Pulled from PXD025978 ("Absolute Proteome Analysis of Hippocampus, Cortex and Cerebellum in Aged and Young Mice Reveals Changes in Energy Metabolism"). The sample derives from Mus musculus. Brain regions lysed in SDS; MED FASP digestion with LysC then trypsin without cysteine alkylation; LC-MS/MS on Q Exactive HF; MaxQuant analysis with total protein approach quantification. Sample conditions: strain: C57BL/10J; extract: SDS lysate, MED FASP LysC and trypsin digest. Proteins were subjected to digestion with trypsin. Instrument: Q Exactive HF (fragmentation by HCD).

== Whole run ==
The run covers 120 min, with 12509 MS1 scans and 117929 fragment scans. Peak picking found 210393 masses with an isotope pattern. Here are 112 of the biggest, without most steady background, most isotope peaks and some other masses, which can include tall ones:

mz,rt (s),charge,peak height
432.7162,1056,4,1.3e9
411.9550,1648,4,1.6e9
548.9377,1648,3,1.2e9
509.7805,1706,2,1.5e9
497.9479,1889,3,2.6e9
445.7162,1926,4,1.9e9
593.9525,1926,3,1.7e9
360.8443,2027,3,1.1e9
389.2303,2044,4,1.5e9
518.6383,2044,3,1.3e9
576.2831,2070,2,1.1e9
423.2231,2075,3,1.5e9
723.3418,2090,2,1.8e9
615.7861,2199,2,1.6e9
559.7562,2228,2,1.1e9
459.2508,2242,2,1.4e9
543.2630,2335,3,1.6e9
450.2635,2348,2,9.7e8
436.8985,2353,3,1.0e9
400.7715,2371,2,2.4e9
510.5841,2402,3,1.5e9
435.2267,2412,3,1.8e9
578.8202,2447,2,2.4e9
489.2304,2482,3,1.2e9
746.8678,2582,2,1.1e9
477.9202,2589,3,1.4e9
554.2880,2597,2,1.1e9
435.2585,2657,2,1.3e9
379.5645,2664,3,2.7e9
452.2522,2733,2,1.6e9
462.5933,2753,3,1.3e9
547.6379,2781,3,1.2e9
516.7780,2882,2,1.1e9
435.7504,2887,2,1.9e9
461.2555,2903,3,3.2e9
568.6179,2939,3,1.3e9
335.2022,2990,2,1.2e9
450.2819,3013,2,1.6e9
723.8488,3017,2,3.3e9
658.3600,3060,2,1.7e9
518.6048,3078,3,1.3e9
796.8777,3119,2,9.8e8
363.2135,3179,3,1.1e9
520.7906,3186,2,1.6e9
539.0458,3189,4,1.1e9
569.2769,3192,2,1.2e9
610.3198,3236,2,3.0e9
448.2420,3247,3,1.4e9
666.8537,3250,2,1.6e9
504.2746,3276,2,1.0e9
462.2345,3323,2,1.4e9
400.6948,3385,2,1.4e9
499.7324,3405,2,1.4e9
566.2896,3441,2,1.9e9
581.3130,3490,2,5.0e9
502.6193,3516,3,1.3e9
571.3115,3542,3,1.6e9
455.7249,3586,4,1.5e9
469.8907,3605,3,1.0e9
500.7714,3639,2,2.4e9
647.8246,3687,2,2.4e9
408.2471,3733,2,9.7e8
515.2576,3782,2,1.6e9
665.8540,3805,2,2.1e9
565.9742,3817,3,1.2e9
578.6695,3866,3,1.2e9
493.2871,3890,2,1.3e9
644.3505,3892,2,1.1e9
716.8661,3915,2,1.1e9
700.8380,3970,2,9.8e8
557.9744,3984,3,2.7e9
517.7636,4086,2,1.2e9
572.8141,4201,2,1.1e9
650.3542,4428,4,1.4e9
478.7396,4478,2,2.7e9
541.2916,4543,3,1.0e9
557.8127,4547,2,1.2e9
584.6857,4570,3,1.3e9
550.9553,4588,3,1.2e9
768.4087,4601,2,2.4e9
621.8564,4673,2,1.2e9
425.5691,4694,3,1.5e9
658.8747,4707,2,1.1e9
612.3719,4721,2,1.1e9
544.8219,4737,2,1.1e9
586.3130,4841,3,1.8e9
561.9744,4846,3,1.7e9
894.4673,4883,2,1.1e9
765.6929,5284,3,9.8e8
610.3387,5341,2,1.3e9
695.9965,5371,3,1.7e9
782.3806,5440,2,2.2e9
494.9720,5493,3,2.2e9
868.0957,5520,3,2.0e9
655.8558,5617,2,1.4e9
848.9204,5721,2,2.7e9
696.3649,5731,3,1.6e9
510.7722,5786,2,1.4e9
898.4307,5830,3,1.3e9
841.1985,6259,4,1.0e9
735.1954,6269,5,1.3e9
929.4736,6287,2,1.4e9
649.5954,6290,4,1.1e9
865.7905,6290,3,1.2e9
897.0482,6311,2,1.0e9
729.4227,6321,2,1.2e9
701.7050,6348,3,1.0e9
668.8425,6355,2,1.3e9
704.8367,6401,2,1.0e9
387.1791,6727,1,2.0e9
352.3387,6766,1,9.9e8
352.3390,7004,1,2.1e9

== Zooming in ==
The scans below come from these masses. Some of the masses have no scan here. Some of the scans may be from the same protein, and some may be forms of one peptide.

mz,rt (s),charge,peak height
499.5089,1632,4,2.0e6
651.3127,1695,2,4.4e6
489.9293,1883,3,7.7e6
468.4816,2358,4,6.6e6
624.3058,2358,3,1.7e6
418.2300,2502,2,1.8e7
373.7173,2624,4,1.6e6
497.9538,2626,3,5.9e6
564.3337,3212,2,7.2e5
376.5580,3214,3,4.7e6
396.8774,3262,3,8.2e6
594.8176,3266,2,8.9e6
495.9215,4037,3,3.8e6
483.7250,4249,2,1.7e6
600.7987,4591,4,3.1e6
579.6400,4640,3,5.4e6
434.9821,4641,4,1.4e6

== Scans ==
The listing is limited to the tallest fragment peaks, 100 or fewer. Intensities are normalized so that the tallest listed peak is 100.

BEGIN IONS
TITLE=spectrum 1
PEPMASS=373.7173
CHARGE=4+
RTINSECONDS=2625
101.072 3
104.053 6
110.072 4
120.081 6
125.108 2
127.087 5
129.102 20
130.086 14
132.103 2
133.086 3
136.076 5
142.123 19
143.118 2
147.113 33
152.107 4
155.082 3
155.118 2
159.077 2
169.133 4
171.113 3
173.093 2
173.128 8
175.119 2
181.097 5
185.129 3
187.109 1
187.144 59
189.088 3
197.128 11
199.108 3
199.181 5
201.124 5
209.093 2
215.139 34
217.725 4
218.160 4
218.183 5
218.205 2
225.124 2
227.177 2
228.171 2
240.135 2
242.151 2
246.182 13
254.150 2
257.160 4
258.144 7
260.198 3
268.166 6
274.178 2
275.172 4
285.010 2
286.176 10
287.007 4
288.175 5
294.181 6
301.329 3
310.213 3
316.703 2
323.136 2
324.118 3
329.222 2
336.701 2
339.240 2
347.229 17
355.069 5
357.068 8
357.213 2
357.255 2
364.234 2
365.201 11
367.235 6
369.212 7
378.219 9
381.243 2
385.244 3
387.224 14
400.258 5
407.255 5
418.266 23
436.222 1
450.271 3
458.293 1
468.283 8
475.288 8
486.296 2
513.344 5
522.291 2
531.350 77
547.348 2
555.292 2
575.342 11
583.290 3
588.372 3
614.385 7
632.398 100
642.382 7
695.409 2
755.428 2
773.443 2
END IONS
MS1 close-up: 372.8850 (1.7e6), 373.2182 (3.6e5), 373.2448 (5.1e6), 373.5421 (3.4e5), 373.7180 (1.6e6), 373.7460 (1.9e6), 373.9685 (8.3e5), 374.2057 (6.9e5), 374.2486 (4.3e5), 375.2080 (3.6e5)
What each peak is: [(147.113, "y1"), (275.172, "y2"), (475.288, "y4"), (588.372, "y5"), (407.255, "b3"), (575.342, "b5"), (288.175, "b5²⁺"), (336.701, "b6²⁺"), (773.443, "b7"), (387.224, "b7²⁺"), (129.102, "y1-H2O"), (130.086, "y1-NH3"), (257.160, "y2-H2O"), (258.144, "y2-NH3"), (286.176, "y5-NH3²⁺"), (127.087, "b2-NH3²⁺"), (486.296, "b4-H2O"), (755.428, "b7-H2O"), (378.219, "b7-H2O²⁺"), (547.348, "a5"), (369.212, "p-H2O⁴⁺"), (101.072, "imm(Q)"), (104.053, "imm(M)"), (110.072, "imm(H)")]
Rank 1: LRHPAPTMLSIQK [0.99]
Protein: Transcription elongation regulator 1 (Tcerg1, Q8CGF7)

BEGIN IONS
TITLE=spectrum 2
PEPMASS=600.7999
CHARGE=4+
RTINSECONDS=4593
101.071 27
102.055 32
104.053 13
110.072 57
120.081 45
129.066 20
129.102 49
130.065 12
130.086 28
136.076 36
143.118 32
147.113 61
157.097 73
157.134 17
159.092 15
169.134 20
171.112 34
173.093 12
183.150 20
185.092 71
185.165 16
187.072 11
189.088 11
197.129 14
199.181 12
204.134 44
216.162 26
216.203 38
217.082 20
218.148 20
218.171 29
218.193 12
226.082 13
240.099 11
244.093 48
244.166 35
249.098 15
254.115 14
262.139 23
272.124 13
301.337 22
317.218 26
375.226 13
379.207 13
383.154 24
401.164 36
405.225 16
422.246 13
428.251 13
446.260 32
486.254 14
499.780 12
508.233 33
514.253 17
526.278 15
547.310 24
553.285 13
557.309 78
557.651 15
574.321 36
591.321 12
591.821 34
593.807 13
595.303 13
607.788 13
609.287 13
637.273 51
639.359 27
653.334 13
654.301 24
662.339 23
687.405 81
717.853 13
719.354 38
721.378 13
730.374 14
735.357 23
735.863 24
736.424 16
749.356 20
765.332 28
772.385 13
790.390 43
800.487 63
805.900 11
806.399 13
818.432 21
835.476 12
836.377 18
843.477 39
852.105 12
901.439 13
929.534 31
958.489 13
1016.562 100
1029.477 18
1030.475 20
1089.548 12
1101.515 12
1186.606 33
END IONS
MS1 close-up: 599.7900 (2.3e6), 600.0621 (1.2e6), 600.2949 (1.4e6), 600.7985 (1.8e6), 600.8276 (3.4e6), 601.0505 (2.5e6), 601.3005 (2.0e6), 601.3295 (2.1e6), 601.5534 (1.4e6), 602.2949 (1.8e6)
What each peak is: [(147.113, "y1"), (262.139, "y2"), (375.226, "y3"), (446.260, "y4"), (547.310, "y5"), (662.339, "y6"), (719.354, "y7"), (790.390, "y8"), (1089.548, "y10"), (1186.606, "y11"), (593.807, "y11²⁺"), (818.432, "y15²⁺"), (405.225, "b3"), (508.233, "b4"), (637.273, "b5"), (765.332, "b6"), (836.377, "b7"), (607.788, "b10²⁺"), (749.356, "b12²⁺"), (805.900, "b13²⁺"), (129.102, "y1-H2O"), (130.086, "y1-NH3"), (428.251, "y4-H2O"), (772.385, "y8-H2O"), (653.334, "y12-H2O²⁺"), (717.853, "y13-NH3²⁺"), (244.093, "internal AGD"), (379.207, "internal LQH"), (101.071, "imm(Q)"), (102.055, "imm(E)"), (110.072, "imm(H)"), (120.081, "imm(F)"), (159.092, "imm(W)"), (806.399, "b13²⁺+i")]
Rank 1: RFTCEQALQHPWIAGDTALDK [0.99]
Protein: Calcium/calmodulin-dependent protein kinase type 1 (Camk1, Q91YS8)

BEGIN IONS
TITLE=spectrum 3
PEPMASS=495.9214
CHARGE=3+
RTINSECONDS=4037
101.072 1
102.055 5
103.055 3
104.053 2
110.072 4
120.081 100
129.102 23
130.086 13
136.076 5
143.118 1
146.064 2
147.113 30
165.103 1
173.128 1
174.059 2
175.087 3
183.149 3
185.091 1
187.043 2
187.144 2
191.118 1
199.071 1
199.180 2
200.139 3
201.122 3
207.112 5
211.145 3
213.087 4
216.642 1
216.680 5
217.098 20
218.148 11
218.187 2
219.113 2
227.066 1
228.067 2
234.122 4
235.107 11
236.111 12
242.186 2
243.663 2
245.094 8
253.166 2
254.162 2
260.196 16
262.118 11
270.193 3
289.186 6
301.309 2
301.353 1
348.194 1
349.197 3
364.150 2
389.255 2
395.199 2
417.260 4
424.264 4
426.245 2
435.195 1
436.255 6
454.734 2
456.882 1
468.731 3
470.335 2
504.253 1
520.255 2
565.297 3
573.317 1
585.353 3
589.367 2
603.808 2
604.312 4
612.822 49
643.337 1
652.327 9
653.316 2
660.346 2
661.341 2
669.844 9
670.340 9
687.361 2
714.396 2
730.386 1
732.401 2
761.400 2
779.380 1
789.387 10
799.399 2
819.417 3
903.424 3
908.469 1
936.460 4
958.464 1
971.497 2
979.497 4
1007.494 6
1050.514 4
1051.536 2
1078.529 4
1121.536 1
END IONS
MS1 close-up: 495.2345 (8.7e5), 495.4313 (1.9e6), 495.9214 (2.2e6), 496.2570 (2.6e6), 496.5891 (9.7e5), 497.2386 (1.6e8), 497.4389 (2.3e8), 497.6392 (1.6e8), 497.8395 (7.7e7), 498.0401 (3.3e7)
What each peak is: [(147.113, "y1"), (218.148, "y2"), (289.186, "y3"), (436.255, "y4"), (565.297, "y5"), (652.327, "y6"), (799.399, "y7"), (612.822, "y11²⁺"), (669.844, "y12²⁺"), (262.118, "b2"), (687.361, "b6"), (129.102, "y1-H2O"), (130.086, "y1-NH3"), (200.139, "y2-H2O"), (201.122, "y2-NH3"), (604.312, "y11-NH3²⁺"), (245.094, "b2-NH3"), (234.122, "a2"), (191.118, "internal FA-CO"), (207.112, "internal FS-CO"), (217.098, "internal FS-H2O"), (219.113, "internal FA"), (235.107, "internal FS"), (254.162, "internal PR"), (364.150, "internal FSE"), (426.245, "internal PRAT"), (573.317, "internal PRATF"), (660.346, "internal PRATFS"), (102.055, "imm(E)"), (120.081, "imm(F)"), (670.340, "y12²⁺+i")]
Rank 1: FNPRATFSEFAAK [0.99]
Protein: Transcription elongation regulator 1 (Tcerg1, Q8CGF7)
Probably mixed in: LRFPAEDEFPDLSSHNNHM(ox)AK, 5+, precursor 495.03. Ions: b2 270.193, b3 417.260, b5 585.353, b6 714.396, b8 958.464

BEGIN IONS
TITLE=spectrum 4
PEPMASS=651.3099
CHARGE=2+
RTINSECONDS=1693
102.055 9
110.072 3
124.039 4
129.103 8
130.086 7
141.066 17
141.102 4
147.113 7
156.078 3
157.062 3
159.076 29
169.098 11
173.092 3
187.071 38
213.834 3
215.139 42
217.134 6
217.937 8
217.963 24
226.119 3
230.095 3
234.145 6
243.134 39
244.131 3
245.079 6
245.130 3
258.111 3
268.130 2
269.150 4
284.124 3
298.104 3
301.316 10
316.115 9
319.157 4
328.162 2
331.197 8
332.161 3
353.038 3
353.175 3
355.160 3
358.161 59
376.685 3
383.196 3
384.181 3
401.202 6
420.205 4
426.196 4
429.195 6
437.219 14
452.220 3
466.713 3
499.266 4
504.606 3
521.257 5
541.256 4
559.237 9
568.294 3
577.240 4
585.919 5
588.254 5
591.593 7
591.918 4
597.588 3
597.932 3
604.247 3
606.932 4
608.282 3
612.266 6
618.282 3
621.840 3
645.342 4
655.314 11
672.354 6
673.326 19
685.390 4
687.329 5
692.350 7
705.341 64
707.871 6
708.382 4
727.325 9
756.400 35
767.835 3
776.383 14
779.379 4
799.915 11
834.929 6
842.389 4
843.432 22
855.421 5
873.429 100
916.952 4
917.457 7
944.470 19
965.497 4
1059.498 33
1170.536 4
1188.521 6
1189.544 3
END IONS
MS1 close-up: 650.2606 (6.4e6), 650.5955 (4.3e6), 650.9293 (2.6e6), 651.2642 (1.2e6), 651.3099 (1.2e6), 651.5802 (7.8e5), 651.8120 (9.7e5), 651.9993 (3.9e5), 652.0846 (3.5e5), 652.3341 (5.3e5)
What each peak is: [(147.113, "y1"), (420.205, "y4"), (521.257, "y5"), (608.282, "y6"), (705.341, "y7"), (353.175, "y7²⁺"), (776.383, "y8"), (873.429, "y9"), (437.219, "y9²⁺"), (944.470, "y10"), (1059.498, "y11"), (1188.521, "y12"), (243.134, "b2"), (358.161, "b3"), (429.195, "b4"), (129.103, "y1-H2O"), (130.086, "y1-NH3"), (244.131, "y2-H2O"), (687.329, "y7-H2O"), (855.421, "y9-H2O"), (1170.536, "y12-H2O"), (215.139, "a2"), (401.202, "a4"), (141.066, "internal SA-H2O"), (141.102, "internal AP-CO"), (159.076, "internal SA"), (169.098, "internal AP"), (187.071, "internal DA"), (245.079, "internal ED"), (284.124, "internal DAP"), (298.104, "internal EDA-H2O"), (316.115, "internal EDA"), (355.160, "internal DAPA"), (559.237, "internal PSTSAD"), (102.055, "imm(E)")]
Rank 1: IEDAPAPSTSADK [0.90]
Protein: Nuclear autoantigenic sperm protein (Nasp, Q99MD9)

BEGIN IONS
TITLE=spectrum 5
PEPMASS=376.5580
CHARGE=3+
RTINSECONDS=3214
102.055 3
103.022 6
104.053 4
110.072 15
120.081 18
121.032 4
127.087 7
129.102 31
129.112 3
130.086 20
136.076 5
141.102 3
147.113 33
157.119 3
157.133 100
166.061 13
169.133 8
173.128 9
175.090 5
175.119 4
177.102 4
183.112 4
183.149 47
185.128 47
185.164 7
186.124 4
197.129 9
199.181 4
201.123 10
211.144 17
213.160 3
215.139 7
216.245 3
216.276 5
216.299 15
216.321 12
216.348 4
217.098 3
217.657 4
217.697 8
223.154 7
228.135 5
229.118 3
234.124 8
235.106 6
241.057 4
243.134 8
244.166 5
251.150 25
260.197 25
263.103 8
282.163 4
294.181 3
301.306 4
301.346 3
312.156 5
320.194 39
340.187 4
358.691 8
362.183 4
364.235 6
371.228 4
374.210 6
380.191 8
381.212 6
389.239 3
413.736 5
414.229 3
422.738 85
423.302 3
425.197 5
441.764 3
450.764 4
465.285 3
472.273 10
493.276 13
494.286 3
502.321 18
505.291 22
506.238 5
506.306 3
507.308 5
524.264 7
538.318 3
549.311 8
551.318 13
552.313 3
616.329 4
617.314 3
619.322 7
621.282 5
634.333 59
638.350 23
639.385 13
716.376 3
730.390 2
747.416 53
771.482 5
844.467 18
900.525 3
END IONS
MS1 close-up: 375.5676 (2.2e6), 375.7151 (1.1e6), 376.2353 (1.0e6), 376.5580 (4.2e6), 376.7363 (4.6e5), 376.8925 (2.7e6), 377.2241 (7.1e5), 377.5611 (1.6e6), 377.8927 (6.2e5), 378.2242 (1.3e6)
What each peak is: [(147.113, "y1"), (505.291, "y4"), (634.333, "y5"), (747.416, "y6"), (374.210, "y6²⁺"), (844.467, "y7"), (422.738, "y7²⁺"), (282.163, "y7³⁺"), (472.273, "y8²⁺"), (185.128, "b2"), (129.102, "y1-H2O"), (130.086, "y1-NH3"), (730.390, "y6-NH3"), (413.736, "y7-H2O²⁺"), (414.229, "y7-NH3²⁺"), (157.133, "a2"), (169.133, "internal VP-CO"), (183.149, "internal PL-CO"), (185.164, "internal IV-CO"), (197.129, "internal VP"), (211.144, "internal PL"), (213.160, "internal IV"), (215.139, "internal LE-CO"), (243.134, "internal LE"), (340.187, "internal PLE"), (102.055, "imm(E)"), (104.053, "imm(M)"), (129.112, "imm(R)")]
Rank 1: AIVPLEARMK [0.99]
Protein: Transcription elongation regulator 1 (Tcerg1, Q8CGF7)
Probably mixed in: LSGLSFK, 2+, precursor 376.22. Ions: b2 201.123, y2 294.181, b4 371.228, y3 381.212, y5 551.318, y6 638.350

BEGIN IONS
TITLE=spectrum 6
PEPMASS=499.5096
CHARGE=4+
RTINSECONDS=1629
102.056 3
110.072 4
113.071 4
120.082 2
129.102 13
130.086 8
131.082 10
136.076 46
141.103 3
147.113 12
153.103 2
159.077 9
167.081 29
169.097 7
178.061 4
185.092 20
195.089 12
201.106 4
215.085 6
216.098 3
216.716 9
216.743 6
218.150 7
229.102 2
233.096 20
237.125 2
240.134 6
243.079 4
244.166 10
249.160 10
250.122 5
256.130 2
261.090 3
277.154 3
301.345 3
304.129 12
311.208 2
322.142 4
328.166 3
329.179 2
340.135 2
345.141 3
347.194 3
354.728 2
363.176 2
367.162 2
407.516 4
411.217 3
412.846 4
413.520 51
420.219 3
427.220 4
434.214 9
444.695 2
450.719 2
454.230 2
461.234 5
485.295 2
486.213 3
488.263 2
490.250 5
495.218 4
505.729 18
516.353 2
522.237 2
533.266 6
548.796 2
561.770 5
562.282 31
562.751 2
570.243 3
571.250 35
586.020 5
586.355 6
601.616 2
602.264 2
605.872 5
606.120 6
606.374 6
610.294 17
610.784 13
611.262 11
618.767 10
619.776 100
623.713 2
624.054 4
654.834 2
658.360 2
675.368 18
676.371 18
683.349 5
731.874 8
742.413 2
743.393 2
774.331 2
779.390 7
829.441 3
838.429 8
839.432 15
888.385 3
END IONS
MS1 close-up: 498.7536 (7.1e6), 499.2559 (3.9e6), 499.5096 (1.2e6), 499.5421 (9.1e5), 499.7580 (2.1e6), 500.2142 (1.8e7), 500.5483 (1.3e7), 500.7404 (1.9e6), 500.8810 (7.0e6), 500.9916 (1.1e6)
What each peak is: [(147.113, "y1"), (244.166, "y2"), (237.125, "y4²⁺"), (548.796, "y9²⁺"), (654.834, "y11²⁺"), (683.349, "y12²⁺"), (731.874, "y13²⁺"), (195.089, "b2"), (363.176, "b4"), (434.214, "b5"), (129.102, "y1-H2O"), (130.086, "y1-NH3"), (110.072, "imm(H)")]
Rank 1: GHPAAVPGPDVPRDRNDPK [0.90]
Protein: Melanoma-associated antigen E1 (Magee1, Q6PCZ4)
Probably mixed in: GTYLTNEAK, 2+, precursor 498.75. Ions: b2 159.077, y2 218.150, b3 322.142, y3 347.194, y4 461.234, y5 562.282, y6 675.368, y7 838.429

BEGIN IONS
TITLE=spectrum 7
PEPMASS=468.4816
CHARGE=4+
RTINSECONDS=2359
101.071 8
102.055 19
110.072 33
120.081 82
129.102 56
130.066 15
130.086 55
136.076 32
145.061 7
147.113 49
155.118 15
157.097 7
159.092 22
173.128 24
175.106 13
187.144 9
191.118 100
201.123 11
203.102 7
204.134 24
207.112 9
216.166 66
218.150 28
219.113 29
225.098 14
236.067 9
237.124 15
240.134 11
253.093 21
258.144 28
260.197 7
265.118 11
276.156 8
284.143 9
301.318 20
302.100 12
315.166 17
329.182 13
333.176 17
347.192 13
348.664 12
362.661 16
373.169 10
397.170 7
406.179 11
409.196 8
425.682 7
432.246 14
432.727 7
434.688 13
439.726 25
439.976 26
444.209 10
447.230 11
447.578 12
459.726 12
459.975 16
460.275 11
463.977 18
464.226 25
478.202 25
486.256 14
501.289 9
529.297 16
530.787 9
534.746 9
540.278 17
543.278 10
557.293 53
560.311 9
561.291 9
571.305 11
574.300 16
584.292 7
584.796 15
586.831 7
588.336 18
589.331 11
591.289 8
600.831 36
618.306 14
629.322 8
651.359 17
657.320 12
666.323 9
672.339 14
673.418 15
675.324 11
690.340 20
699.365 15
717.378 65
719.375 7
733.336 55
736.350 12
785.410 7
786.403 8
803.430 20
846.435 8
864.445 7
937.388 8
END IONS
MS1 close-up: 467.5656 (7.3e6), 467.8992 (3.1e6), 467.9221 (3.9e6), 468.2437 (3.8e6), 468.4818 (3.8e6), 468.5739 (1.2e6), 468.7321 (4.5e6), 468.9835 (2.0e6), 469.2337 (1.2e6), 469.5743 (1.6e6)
What each peak is: [(147.113, "y1"), (276.156, "y2"), (203.102, "y3²⁺"), (690.340, "y5"), (803.430, "y6"), (530.787, "y9²⁺"), (574.300, "y10²⁺"), (540.278, "y13³⁺"), (439.726, "y14⁴⁺"), (253.093, "b2"), (409.196, "b3"), (362.661, "b5²⁺"), (406.179, "b6²⁺"), (434.688, "b7²⁺"), (478.202, "b8²⁺"), (534.746, "b9²⁺"), (591.289, "b10²⁺"), (129.102, "y1-H2O"), (130.086, "y1-NH3"), (258.144, "y2-H2O"), (130.066, "y2-NH3²⁺"), (672.339, "y5-H2O"), (785.410, "y6-H2O"), (786.403, "y6-NH3"), (397.170, "b6-H2O²⁺"), (425.682, "b7-H2O²⁺"), (937.388, "b8-H2O"), (225.098, "a2"), (463.977, "p-H2O⁴⁺"), (464.226, "p-NH3⁴⁺"), (102.055, "imm(E)"), (110.072, "imm(H)"), (159.092, "imm(W)"), (439.976, "y14⁴⁺+i")]
Rank 1: DHRWESGSLLEREEK [0.99]
Protein: Transcription elongation regulator 1 (Tcerg1, Q8CGF7)
Probably mixed in: AFEQLEAK, 2+, precursor 468.25. Ions: y2 218.150, b2 219.113, y3 347.192, y4 460.275, y5 588.336, y6 717.378, y7 864.445

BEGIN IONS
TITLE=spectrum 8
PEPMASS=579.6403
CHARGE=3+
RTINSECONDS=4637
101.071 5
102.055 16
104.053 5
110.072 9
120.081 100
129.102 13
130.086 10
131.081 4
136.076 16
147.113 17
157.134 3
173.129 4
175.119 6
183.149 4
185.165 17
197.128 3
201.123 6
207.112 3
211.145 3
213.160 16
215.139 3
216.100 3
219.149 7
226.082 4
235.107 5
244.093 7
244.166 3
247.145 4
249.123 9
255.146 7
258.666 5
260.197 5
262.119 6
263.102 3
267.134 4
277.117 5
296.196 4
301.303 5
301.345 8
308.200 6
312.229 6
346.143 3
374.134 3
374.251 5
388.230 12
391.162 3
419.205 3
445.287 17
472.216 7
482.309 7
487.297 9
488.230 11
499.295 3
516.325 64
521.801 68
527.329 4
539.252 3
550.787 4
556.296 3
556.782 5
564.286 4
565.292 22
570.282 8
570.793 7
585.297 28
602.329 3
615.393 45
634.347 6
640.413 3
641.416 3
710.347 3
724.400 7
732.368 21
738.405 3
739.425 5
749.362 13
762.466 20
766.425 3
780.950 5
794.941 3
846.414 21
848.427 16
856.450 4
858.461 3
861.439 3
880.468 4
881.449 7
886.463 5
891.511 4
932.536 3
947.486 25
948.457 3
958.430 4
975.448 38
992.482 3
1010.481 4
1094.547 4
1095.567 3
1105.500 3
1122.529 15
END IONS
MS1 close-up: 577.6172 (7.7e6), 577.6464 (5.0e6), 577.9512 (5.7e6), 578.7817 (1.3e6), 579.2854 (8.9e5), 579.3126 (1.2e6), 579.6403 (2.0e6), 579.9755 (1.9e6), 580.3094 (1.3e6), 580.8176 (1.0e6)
What each peak is: [(147.113, "y1"), (374.251, "y3"), (445.287, "y4"), (516.325, "y5"), (258.666, "y5²⁺"), (615.393, "y6"), (308.200, "y6²⁺"), (762.466, "y7"), (891.511, "y8"), (472.216, "b4"), (585.297, "b5"), (732.368, "b6"), (846.414, "b7"), (975.448, "b8"), (488.230, "b8²⁺"), (1122.529, "b9"), (129.102, "y1-H2O"), (130.086, "y1-NH3"), (499.295, "y5-NH3"), (958.430, "b8-NH3"), (1105.500, "b9-NH3"), (216.100, "internal NE-CO"), (219.149, "internal FV-CO"), (226.082, "internal NE-H2O"), (244.093, "internal NE"), (247.145, "internal FV"), (249.123, "internal EF-CO"), (262.119, "internal FN"), (277.117, "internal EF"), (391.162, "internal FNE"), (102.055, "imm(E)"), (120.081, "imm(F)")]
Rank 1: DREALFNEFVAAARK [0.99]
Protein: Transcription elongation regulator 1 (Tcerg1, Q8CGF7)
Probably mixed in: DFRAWPLPR, 2+, precursor 579.31. Ions: y1 175.119, b2 263.102, b3 419.205, y4 482.309, y6 739.425, b7 886.463

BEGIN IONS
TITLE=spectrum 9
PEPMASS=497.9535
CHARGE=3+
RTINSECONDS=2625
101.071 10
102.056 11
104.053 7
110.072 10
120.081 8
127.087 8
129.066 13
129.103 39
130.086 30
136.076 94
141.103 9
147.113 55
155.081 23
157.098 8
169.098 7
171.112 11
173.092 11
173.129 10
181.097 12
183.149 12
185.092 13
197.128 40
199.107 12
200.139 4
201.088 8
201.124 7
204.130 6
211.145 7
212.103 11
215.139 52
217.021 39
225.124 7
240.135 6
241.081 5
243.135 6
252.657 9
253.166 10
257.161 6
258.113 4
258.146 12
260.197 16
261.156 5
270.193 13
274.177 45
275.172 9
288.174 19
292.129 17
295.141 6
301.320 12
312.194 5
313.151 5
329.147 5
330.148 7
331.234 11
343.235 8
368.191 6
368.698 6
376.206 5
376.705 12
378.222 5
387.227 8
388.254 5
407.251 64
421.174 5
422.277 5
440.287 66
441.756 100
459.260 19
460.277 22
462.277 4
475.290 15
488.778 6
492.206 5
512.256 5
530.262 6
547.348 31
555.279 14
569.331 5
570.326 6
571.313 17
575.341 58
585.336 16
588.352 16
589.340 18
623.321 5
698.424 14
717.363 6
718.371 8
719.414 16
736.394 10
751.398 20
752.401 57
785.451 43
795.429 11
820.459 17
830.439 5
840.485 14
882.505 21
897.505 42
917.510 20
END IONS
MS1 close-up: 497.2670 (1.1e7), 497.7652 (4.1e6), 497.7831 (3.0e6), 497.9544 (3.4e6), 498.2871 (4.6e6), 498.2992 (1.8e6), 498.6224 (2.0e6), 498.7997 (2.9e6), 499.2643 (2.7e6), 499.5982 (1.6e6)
The same neutral mass as scan 1, at another charge and at about the same time. Recurring here: that scan's b3, b5, b5²⁺, b7²⁺, y1, y2 and y4.
What each peak is: [(147.113, "y1"), (275.172, "y2"), (388.254, "y3"), (475.290, "y4"), (719.414, "y6"), (820.459, "y7"), (917.510, "y8"), (459.260, "y8²⁺"), (270.193, "b2"), (407.251, "b3"), (204.130, "b3²⁺"), (252.657, "b4²⁺"), (575.341, "b5"), (288.174, "b5²⁺"), (387.227, "b7²⁺"), (129.103, "y1-H2O"), (130.086, "y1-NH3"), (257.161, "y2-H2O"), (258.146, "y2-NH3"), (253.166, "b2-NH3"), (127.087, "b2-NH3²⁺"), (378.222, "b7-H2O²⁺"), (547.348, "a5"), (330.148, "internal PTM"), (530.262, "internal PTMLS"), (101.071, "imm(Q)"), (104.053, "imm(M)"), (110.072, "imm(H)")]
Rank 1: LRHPAPTMLSIQK [0.99]
Protein: Transcription elongation regulator 1 (Tcerg1, Q8CGF7)

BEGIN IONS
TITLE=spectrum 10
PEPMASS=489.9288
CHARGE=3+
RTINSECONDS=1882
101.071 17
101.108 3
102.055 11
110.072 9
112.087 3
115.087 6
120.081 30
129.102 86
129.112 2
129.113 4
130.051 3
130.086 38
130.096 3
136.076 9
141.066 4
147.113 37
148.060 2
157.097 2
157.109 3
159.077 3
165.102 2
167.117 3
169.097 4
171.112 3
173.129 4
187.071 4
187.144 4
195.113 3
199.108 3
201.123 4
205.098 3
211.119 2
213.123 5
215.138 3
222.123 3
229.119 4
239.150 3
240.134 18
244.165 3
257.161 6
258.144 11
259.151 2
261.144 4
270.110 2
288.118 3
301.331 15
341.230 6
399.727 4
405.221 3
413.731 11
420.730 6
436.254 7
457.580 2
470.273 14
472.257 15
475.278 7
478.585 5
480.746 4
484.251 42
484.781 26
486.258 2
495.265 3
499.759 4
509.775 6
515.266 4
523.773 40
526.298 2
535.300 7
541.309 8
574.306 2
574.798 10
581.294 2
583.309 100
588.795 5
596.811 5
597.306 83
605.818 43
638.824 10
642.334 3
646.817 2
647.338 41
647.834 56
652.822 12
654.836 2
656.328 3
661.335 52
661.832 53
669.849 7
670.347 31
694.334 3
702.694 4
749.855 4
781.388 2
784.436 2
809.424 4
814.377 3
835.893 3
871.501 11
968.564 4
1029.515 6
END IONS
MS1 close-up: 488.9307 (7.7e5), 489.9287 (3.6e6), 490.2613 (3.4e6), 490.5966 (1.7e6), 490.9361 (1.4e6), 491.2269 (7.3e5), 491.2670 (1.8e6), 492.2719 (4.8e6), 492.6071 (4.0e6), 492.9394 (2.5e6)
What each peak is: [(147.113, "y1"), (240.134, "y4²⁺"), (499.759, "y8²⁺"), (341.230, "b3"), (470.273, "b4"), (541.309, "b5"), (670.347, "b6"), (413.731, "b7²⁺"), (495.265, "b8²⁺"), (523.773, "b9²⁺"), (597.306, "b10²⁺"), (661.335, "b11²⁺"), (129.102, "y1-H2O"), (130.086, "y1-NH3"), (257.161, "y2-H2O"), (258.144, "y2-NH3"), (647.338, "y11-H2O²⁺"), (211.119, "b2-NH3"), (809.424, "b7-NH3"), (486.258, "b8-H2O²⁺"), (1029.515, "b9-NH3"), (588.795, "b10-NH3²⁺"), (652.822, "b11-NH3²⁺"), (129.113, "a1"), (484.251, "p-NH3³⁺"), (205.098, "internal GF"), (101.071, "imm(Q)"), (101.108, "imm(K)"), (102.055, "imm(E)"), (112.087, "imm(R-NH3)"), (120.081, "imm(F)"), (136.076, "imm(Y)"), (647.834, "y11-H2O²⁺+i"), (661.832, "b11²⁺+i")]
Rank 1: RALEAERYGFQK [0.99]
Protein: Pleckstrin homology domain containing, family A member 5 (Plekha5, E9Q6H8)

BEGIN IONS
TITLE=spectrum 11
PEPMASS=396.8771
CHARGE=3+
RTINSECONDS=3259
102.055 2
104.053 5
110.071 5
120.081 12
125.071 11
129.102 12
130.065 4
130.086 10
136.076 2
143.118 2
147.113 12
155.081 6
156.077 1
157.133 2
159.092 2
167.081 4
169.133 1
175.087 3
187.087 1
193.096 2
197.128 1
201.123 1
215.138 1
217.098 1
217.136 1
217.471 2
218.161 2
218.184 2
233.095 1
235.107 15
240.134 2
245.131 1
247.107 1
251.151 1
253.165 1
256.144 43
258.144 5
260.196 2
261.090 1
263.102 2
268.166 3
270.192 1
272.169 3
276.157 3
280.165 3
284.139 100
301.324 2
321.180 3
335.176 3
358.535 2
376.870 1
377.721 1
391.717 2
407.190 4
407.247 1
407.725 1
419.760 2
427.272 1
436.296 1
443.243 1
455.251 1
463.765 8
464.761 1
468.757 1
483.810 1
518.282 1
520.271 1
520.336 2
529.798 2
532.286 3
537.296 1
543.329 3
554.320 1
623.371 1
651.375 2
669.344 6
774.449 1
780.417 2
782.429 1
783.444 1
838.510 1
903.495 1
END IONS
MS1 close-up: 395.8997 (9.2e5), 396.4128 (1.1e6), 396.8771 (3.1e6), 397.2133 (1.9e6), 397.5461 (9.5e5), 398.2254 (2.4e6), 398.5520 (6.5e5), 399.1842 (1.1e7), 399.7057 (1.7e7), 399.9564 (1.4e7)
What each peak is: [(147.113, "y1"), (276.157, "y2"), (407.190, "y3"), (463.765, "y7²⁺"), (537.296, "y8²⁺"), (358.535, "y8³⁺"), (263.102, "b2"), (532.286, "b4"), (669.344, "b5"), (335.176, "b5²⁺"), (782.429, "b6"), (391.717, "b6²⁺"), (129.102, "y1-H2O"), (130.086, "y1-NH3"), (258.144, "y2-H2O"), (455.251, "y7-NH3²⁺"), (235.107, "a2"), (407.247, "internal IRH"), (520.336, "internal IRHL"), (554.320, "internal FIRH"), (102.055, "imm(E)"), (104.053, "imm(M)"), (110.071, "imm(H)"), (120.081, "imm(F)")]
Rank 1: DFIRHLMEK [0.99]
Protein: Calcium/calmodulin-dependent protein kinase type 1 (Camk1, Q91YS8)

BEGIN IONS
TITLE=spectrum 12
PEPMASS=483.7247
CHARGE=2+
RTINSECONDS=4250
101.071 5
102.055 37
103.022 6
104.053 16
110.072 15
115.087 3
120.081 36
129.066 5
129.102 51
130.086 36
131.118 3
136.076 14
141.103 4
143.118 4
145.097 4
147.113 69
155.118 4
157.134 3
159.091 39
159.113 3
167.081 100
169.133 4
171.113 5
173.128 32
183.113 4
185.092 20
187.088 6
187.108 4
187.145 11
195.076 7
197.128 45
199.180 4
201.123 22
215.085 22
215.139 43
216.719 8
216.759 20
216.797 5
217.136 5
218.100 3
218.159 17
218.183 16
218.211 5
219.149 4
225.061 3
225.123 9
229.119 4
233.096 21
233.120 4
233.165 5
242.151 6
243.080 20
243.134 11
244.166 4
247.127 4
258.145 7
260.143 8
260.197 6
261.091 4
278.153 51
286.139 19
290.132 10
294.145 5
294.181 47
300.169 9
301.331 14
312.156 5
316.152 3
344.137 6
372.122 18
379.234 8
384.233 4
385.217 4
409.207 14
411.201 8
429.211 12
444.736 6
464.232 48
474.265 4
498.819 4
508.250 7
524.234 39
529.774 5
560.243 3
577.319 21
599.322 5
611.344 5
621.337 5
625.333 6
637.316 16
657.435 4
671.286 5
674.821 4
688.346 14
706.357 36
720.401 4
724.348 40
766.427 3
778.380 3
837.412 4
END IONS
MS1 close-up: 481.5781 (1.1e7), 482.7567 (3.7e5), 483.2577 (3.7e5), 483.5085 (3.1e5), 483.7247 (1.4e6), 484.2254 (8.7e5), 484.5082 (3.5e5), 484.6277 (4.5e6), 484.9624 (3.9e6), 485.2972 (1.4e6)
What each peak is: [(147.113, "y1"), (278.153, "y2"), (464.232, "y3"), (577.319, "y4"), (706.357, "y5"), (837.412, "y6"), (261.091, "b2"), (129.102, "y1-H2O"), (130.086, "y1-NH3"), (260.143, "y2-H2O"), (688.346, "y5-H2O"), (243.080, "b2-H2O"), (372.122, "b3-H2O"), (671.286, "b5-H2O"), (102.055, "a1"), (233.096, "a2"), (411.201, "internal ELW-H2O"), (429.211, "internal ELW"), (104.053, "imm(M)"), (159.091, "imm(W)")]
Rank 1: EMELWMK [0.99]
Protein: Pleckstrin homology domain containing, family A member 5 (Plekha5, E9Q6H8)
Probably mixed in: ELSLDDFK, 2+, precursor 483.74. Ions: b2 243.134, y2 294.181, y3 409.207, y4 524.234, y5 637.316, y6 724.348

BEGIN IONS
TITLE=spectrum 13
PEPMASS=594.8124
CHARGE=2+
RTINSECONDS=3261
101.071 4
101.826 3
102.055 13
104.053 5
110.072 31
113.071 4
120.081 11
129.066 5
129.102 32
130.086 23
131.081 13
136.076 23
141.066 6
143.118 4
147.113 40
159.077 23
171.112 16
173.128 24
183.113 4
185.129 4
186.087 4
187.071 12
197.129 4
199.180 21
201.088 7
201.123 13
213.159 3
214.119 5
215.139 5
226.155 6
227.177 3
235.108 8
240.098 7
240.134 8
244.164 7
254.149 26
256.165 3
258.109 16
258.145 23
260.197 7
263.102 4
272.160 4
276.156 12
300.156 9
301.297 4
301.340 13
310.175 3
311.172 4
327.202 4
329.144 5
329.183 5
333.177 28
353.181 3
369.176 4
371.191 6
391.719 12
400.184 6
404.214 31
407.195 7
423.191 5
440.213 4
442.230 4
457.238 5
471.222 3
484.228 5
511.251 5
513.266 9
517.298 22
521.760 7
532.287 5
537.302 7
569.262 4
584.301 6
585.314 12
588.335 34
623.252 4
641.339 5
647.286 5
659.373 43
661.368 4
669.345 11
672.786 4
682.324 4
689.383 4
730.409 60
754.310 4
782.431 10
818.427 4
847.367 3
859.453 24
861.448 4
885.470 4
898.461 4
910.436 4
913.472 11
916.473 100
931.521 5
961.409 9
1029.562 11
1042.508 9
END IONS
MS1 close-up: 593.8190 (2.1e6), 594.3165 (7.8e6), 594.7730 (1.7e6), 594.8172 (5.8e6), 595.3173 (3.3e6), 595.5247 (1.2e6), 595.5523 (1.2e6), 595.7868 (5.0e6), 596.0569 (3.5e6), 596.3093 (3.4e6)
The same neutral mass as scan 11, in a different charge state and at about the same time. Shared peaks include scan 11's b4, b5, b6, b6²⁺, y1, y2, y3 and y8²⁺.
What each peak is: [(147.113, "y1"), (276.156, "y2"), (407.195, "y3"), (537.302, "y8²⁺"), (263.102, "b2"), (532.287, "b4"), (669.345, "b5"), (782.431, "b6"), (391.719, "b6²⁺"), (913.472, "b7"), (457.238, "b7²⁺"), (1042.508, "b8"), (521.760, "b8²⁺"), (129.102, "y1-H2O"), (130.086, "y1-NH3"), (258.145, "y2-H2O"), (235.108, "a2"), (885.470, "a7"), (102.055, "imm(E)"), (104.053, "imm(M)"), (110.072, "imm(H)"), (120.081, "imm(F)")]
Rank 1: DFIRHLMEK [0.99]
Protein: Calcium/calmodulin-dependent protein kinase type 1 (Camk1, Q91YS8)

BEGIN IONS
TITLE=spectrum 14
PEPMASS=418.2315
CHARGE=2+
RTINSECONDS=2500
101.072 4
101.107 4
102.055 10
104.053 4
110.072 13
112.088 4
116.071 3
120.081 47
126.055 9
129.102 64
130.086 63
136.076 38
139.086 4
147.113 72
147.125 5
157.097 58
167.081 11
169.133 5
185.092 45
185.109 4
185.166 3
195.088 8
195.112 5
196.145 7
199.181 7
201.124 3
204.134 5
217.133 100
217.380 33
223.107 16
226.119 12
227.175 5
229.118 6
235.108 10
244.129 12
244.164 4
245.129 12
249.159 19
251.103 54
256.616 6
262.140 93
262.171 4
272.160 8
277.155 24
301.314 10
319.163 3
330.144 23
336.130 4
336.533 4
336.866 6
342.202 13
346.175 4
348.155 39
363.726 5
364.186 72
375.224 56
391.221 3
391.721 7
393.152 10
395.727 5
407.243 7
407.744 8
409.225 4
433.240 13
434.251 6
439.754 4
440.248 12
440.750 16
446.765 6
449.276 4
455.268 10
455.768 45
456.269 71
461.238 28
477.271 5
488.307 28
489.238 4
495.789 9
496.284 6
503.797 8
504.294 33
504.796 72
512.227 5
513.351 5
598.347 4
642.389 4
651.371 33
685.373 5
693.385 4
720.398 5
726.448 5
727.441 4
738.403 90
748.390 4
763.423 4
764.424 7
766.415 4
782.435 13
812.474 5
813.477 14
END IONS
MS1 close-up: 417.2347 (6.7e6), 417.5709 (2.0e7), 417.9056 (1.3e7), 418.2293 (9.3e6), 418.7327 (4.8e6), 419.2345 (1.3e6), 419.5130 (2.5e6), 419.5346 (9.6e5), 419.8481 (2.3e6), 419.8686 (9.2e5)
What each peak is: [(147.113, "y1"), (262.140, "y2"), (375.224, "y3"), (488.307, "y4"), (651.371, "y5"), (738.403, "y6"), (185.092, "b2"), (348.155, "b3"), (461.238, "b4"), (129.102, "y1-H2O"), (130.086, "y1-NH3"), (244.129, "y2-H2O"), (720.398, "y6-H2O"), (167.081, "b2-H2O"), (330.144, "b3-H2O"), (157.097, "a2"), (409.225, "p-H2O²⁺"), (342.202, "internal LID"), (346.175, "internal SYL-H2O"), (364.186, "internal SYL"), (477.271, "internal SYLI"), (101.107, "imm(K)"), (136.076, "imm(Y)")]
Rank 1: PSYLIDK [0.90]

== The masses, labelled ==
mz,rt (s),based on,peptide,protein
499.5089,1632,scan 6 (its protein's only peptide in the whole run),GHPAAVPGPDVPRDRNDPK,Magee1 (rests on one peptide)
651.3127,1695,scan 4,IEDAPAPSTSADK,Nasp
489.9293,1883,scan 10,RALEAERYGFQK,Plekha5
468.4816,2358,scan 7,DHRWESGSLLEREEK,Tcerg1
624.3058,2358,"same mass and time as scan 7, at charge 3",DHRWESGSLLEREEK,Tcerg1
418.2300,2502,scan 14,PSYLIDK,-
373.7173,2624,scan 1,LRHPAPTMLSIQK,Tcerg1
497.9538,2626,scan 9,LRHPAPTMLSIQK,Tcerg1
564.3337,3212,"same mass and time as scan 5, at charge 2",AIVPLEARMK,Tcerg1
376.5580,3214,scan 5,AIVPLEARMK,Tcerg1
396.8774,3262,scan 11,DFIRHLMEK,Camk1
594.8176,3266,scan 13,DFIRHLMEK,Camk1
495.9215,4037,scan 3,FNPRATFSEFAAK,Tcerg1
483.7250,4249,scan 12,EMELWMK,Plekha5
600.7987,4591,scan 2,RFTCEQALQHPWIAGDTALDK,Camk1
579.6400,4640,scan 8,DREALFNEFVAAARK,Tcerg1
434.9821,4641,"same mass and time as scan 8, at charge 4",DREALFNEFVAAARK,Tcerg1

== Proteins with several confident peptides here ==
- Scans 1, 3, 5, 7, 8 and 9: 5 peptides of Transcription elongation regulator 1 (Tcerg1, Q8CGF7). These scans cover residues 589-601, 657-666, 743-755, 770-784 and 930-944 of its 1100 residues.
- Scans 2, 11 and 13: 2 peptides of Calcium/calmodulin-dependent protein kinase type 1 (Camk1, Q91YS8). These scans cover residues 251-259 and 264-284 of its 374 residues.
- Scans 10 and 12: 2 peptides of Pleckstrin homology domain containing, family A member 5 (Plekha5, E9Q6H8). These scans cover residues 256-262 and 327-338 of its 1269 residues.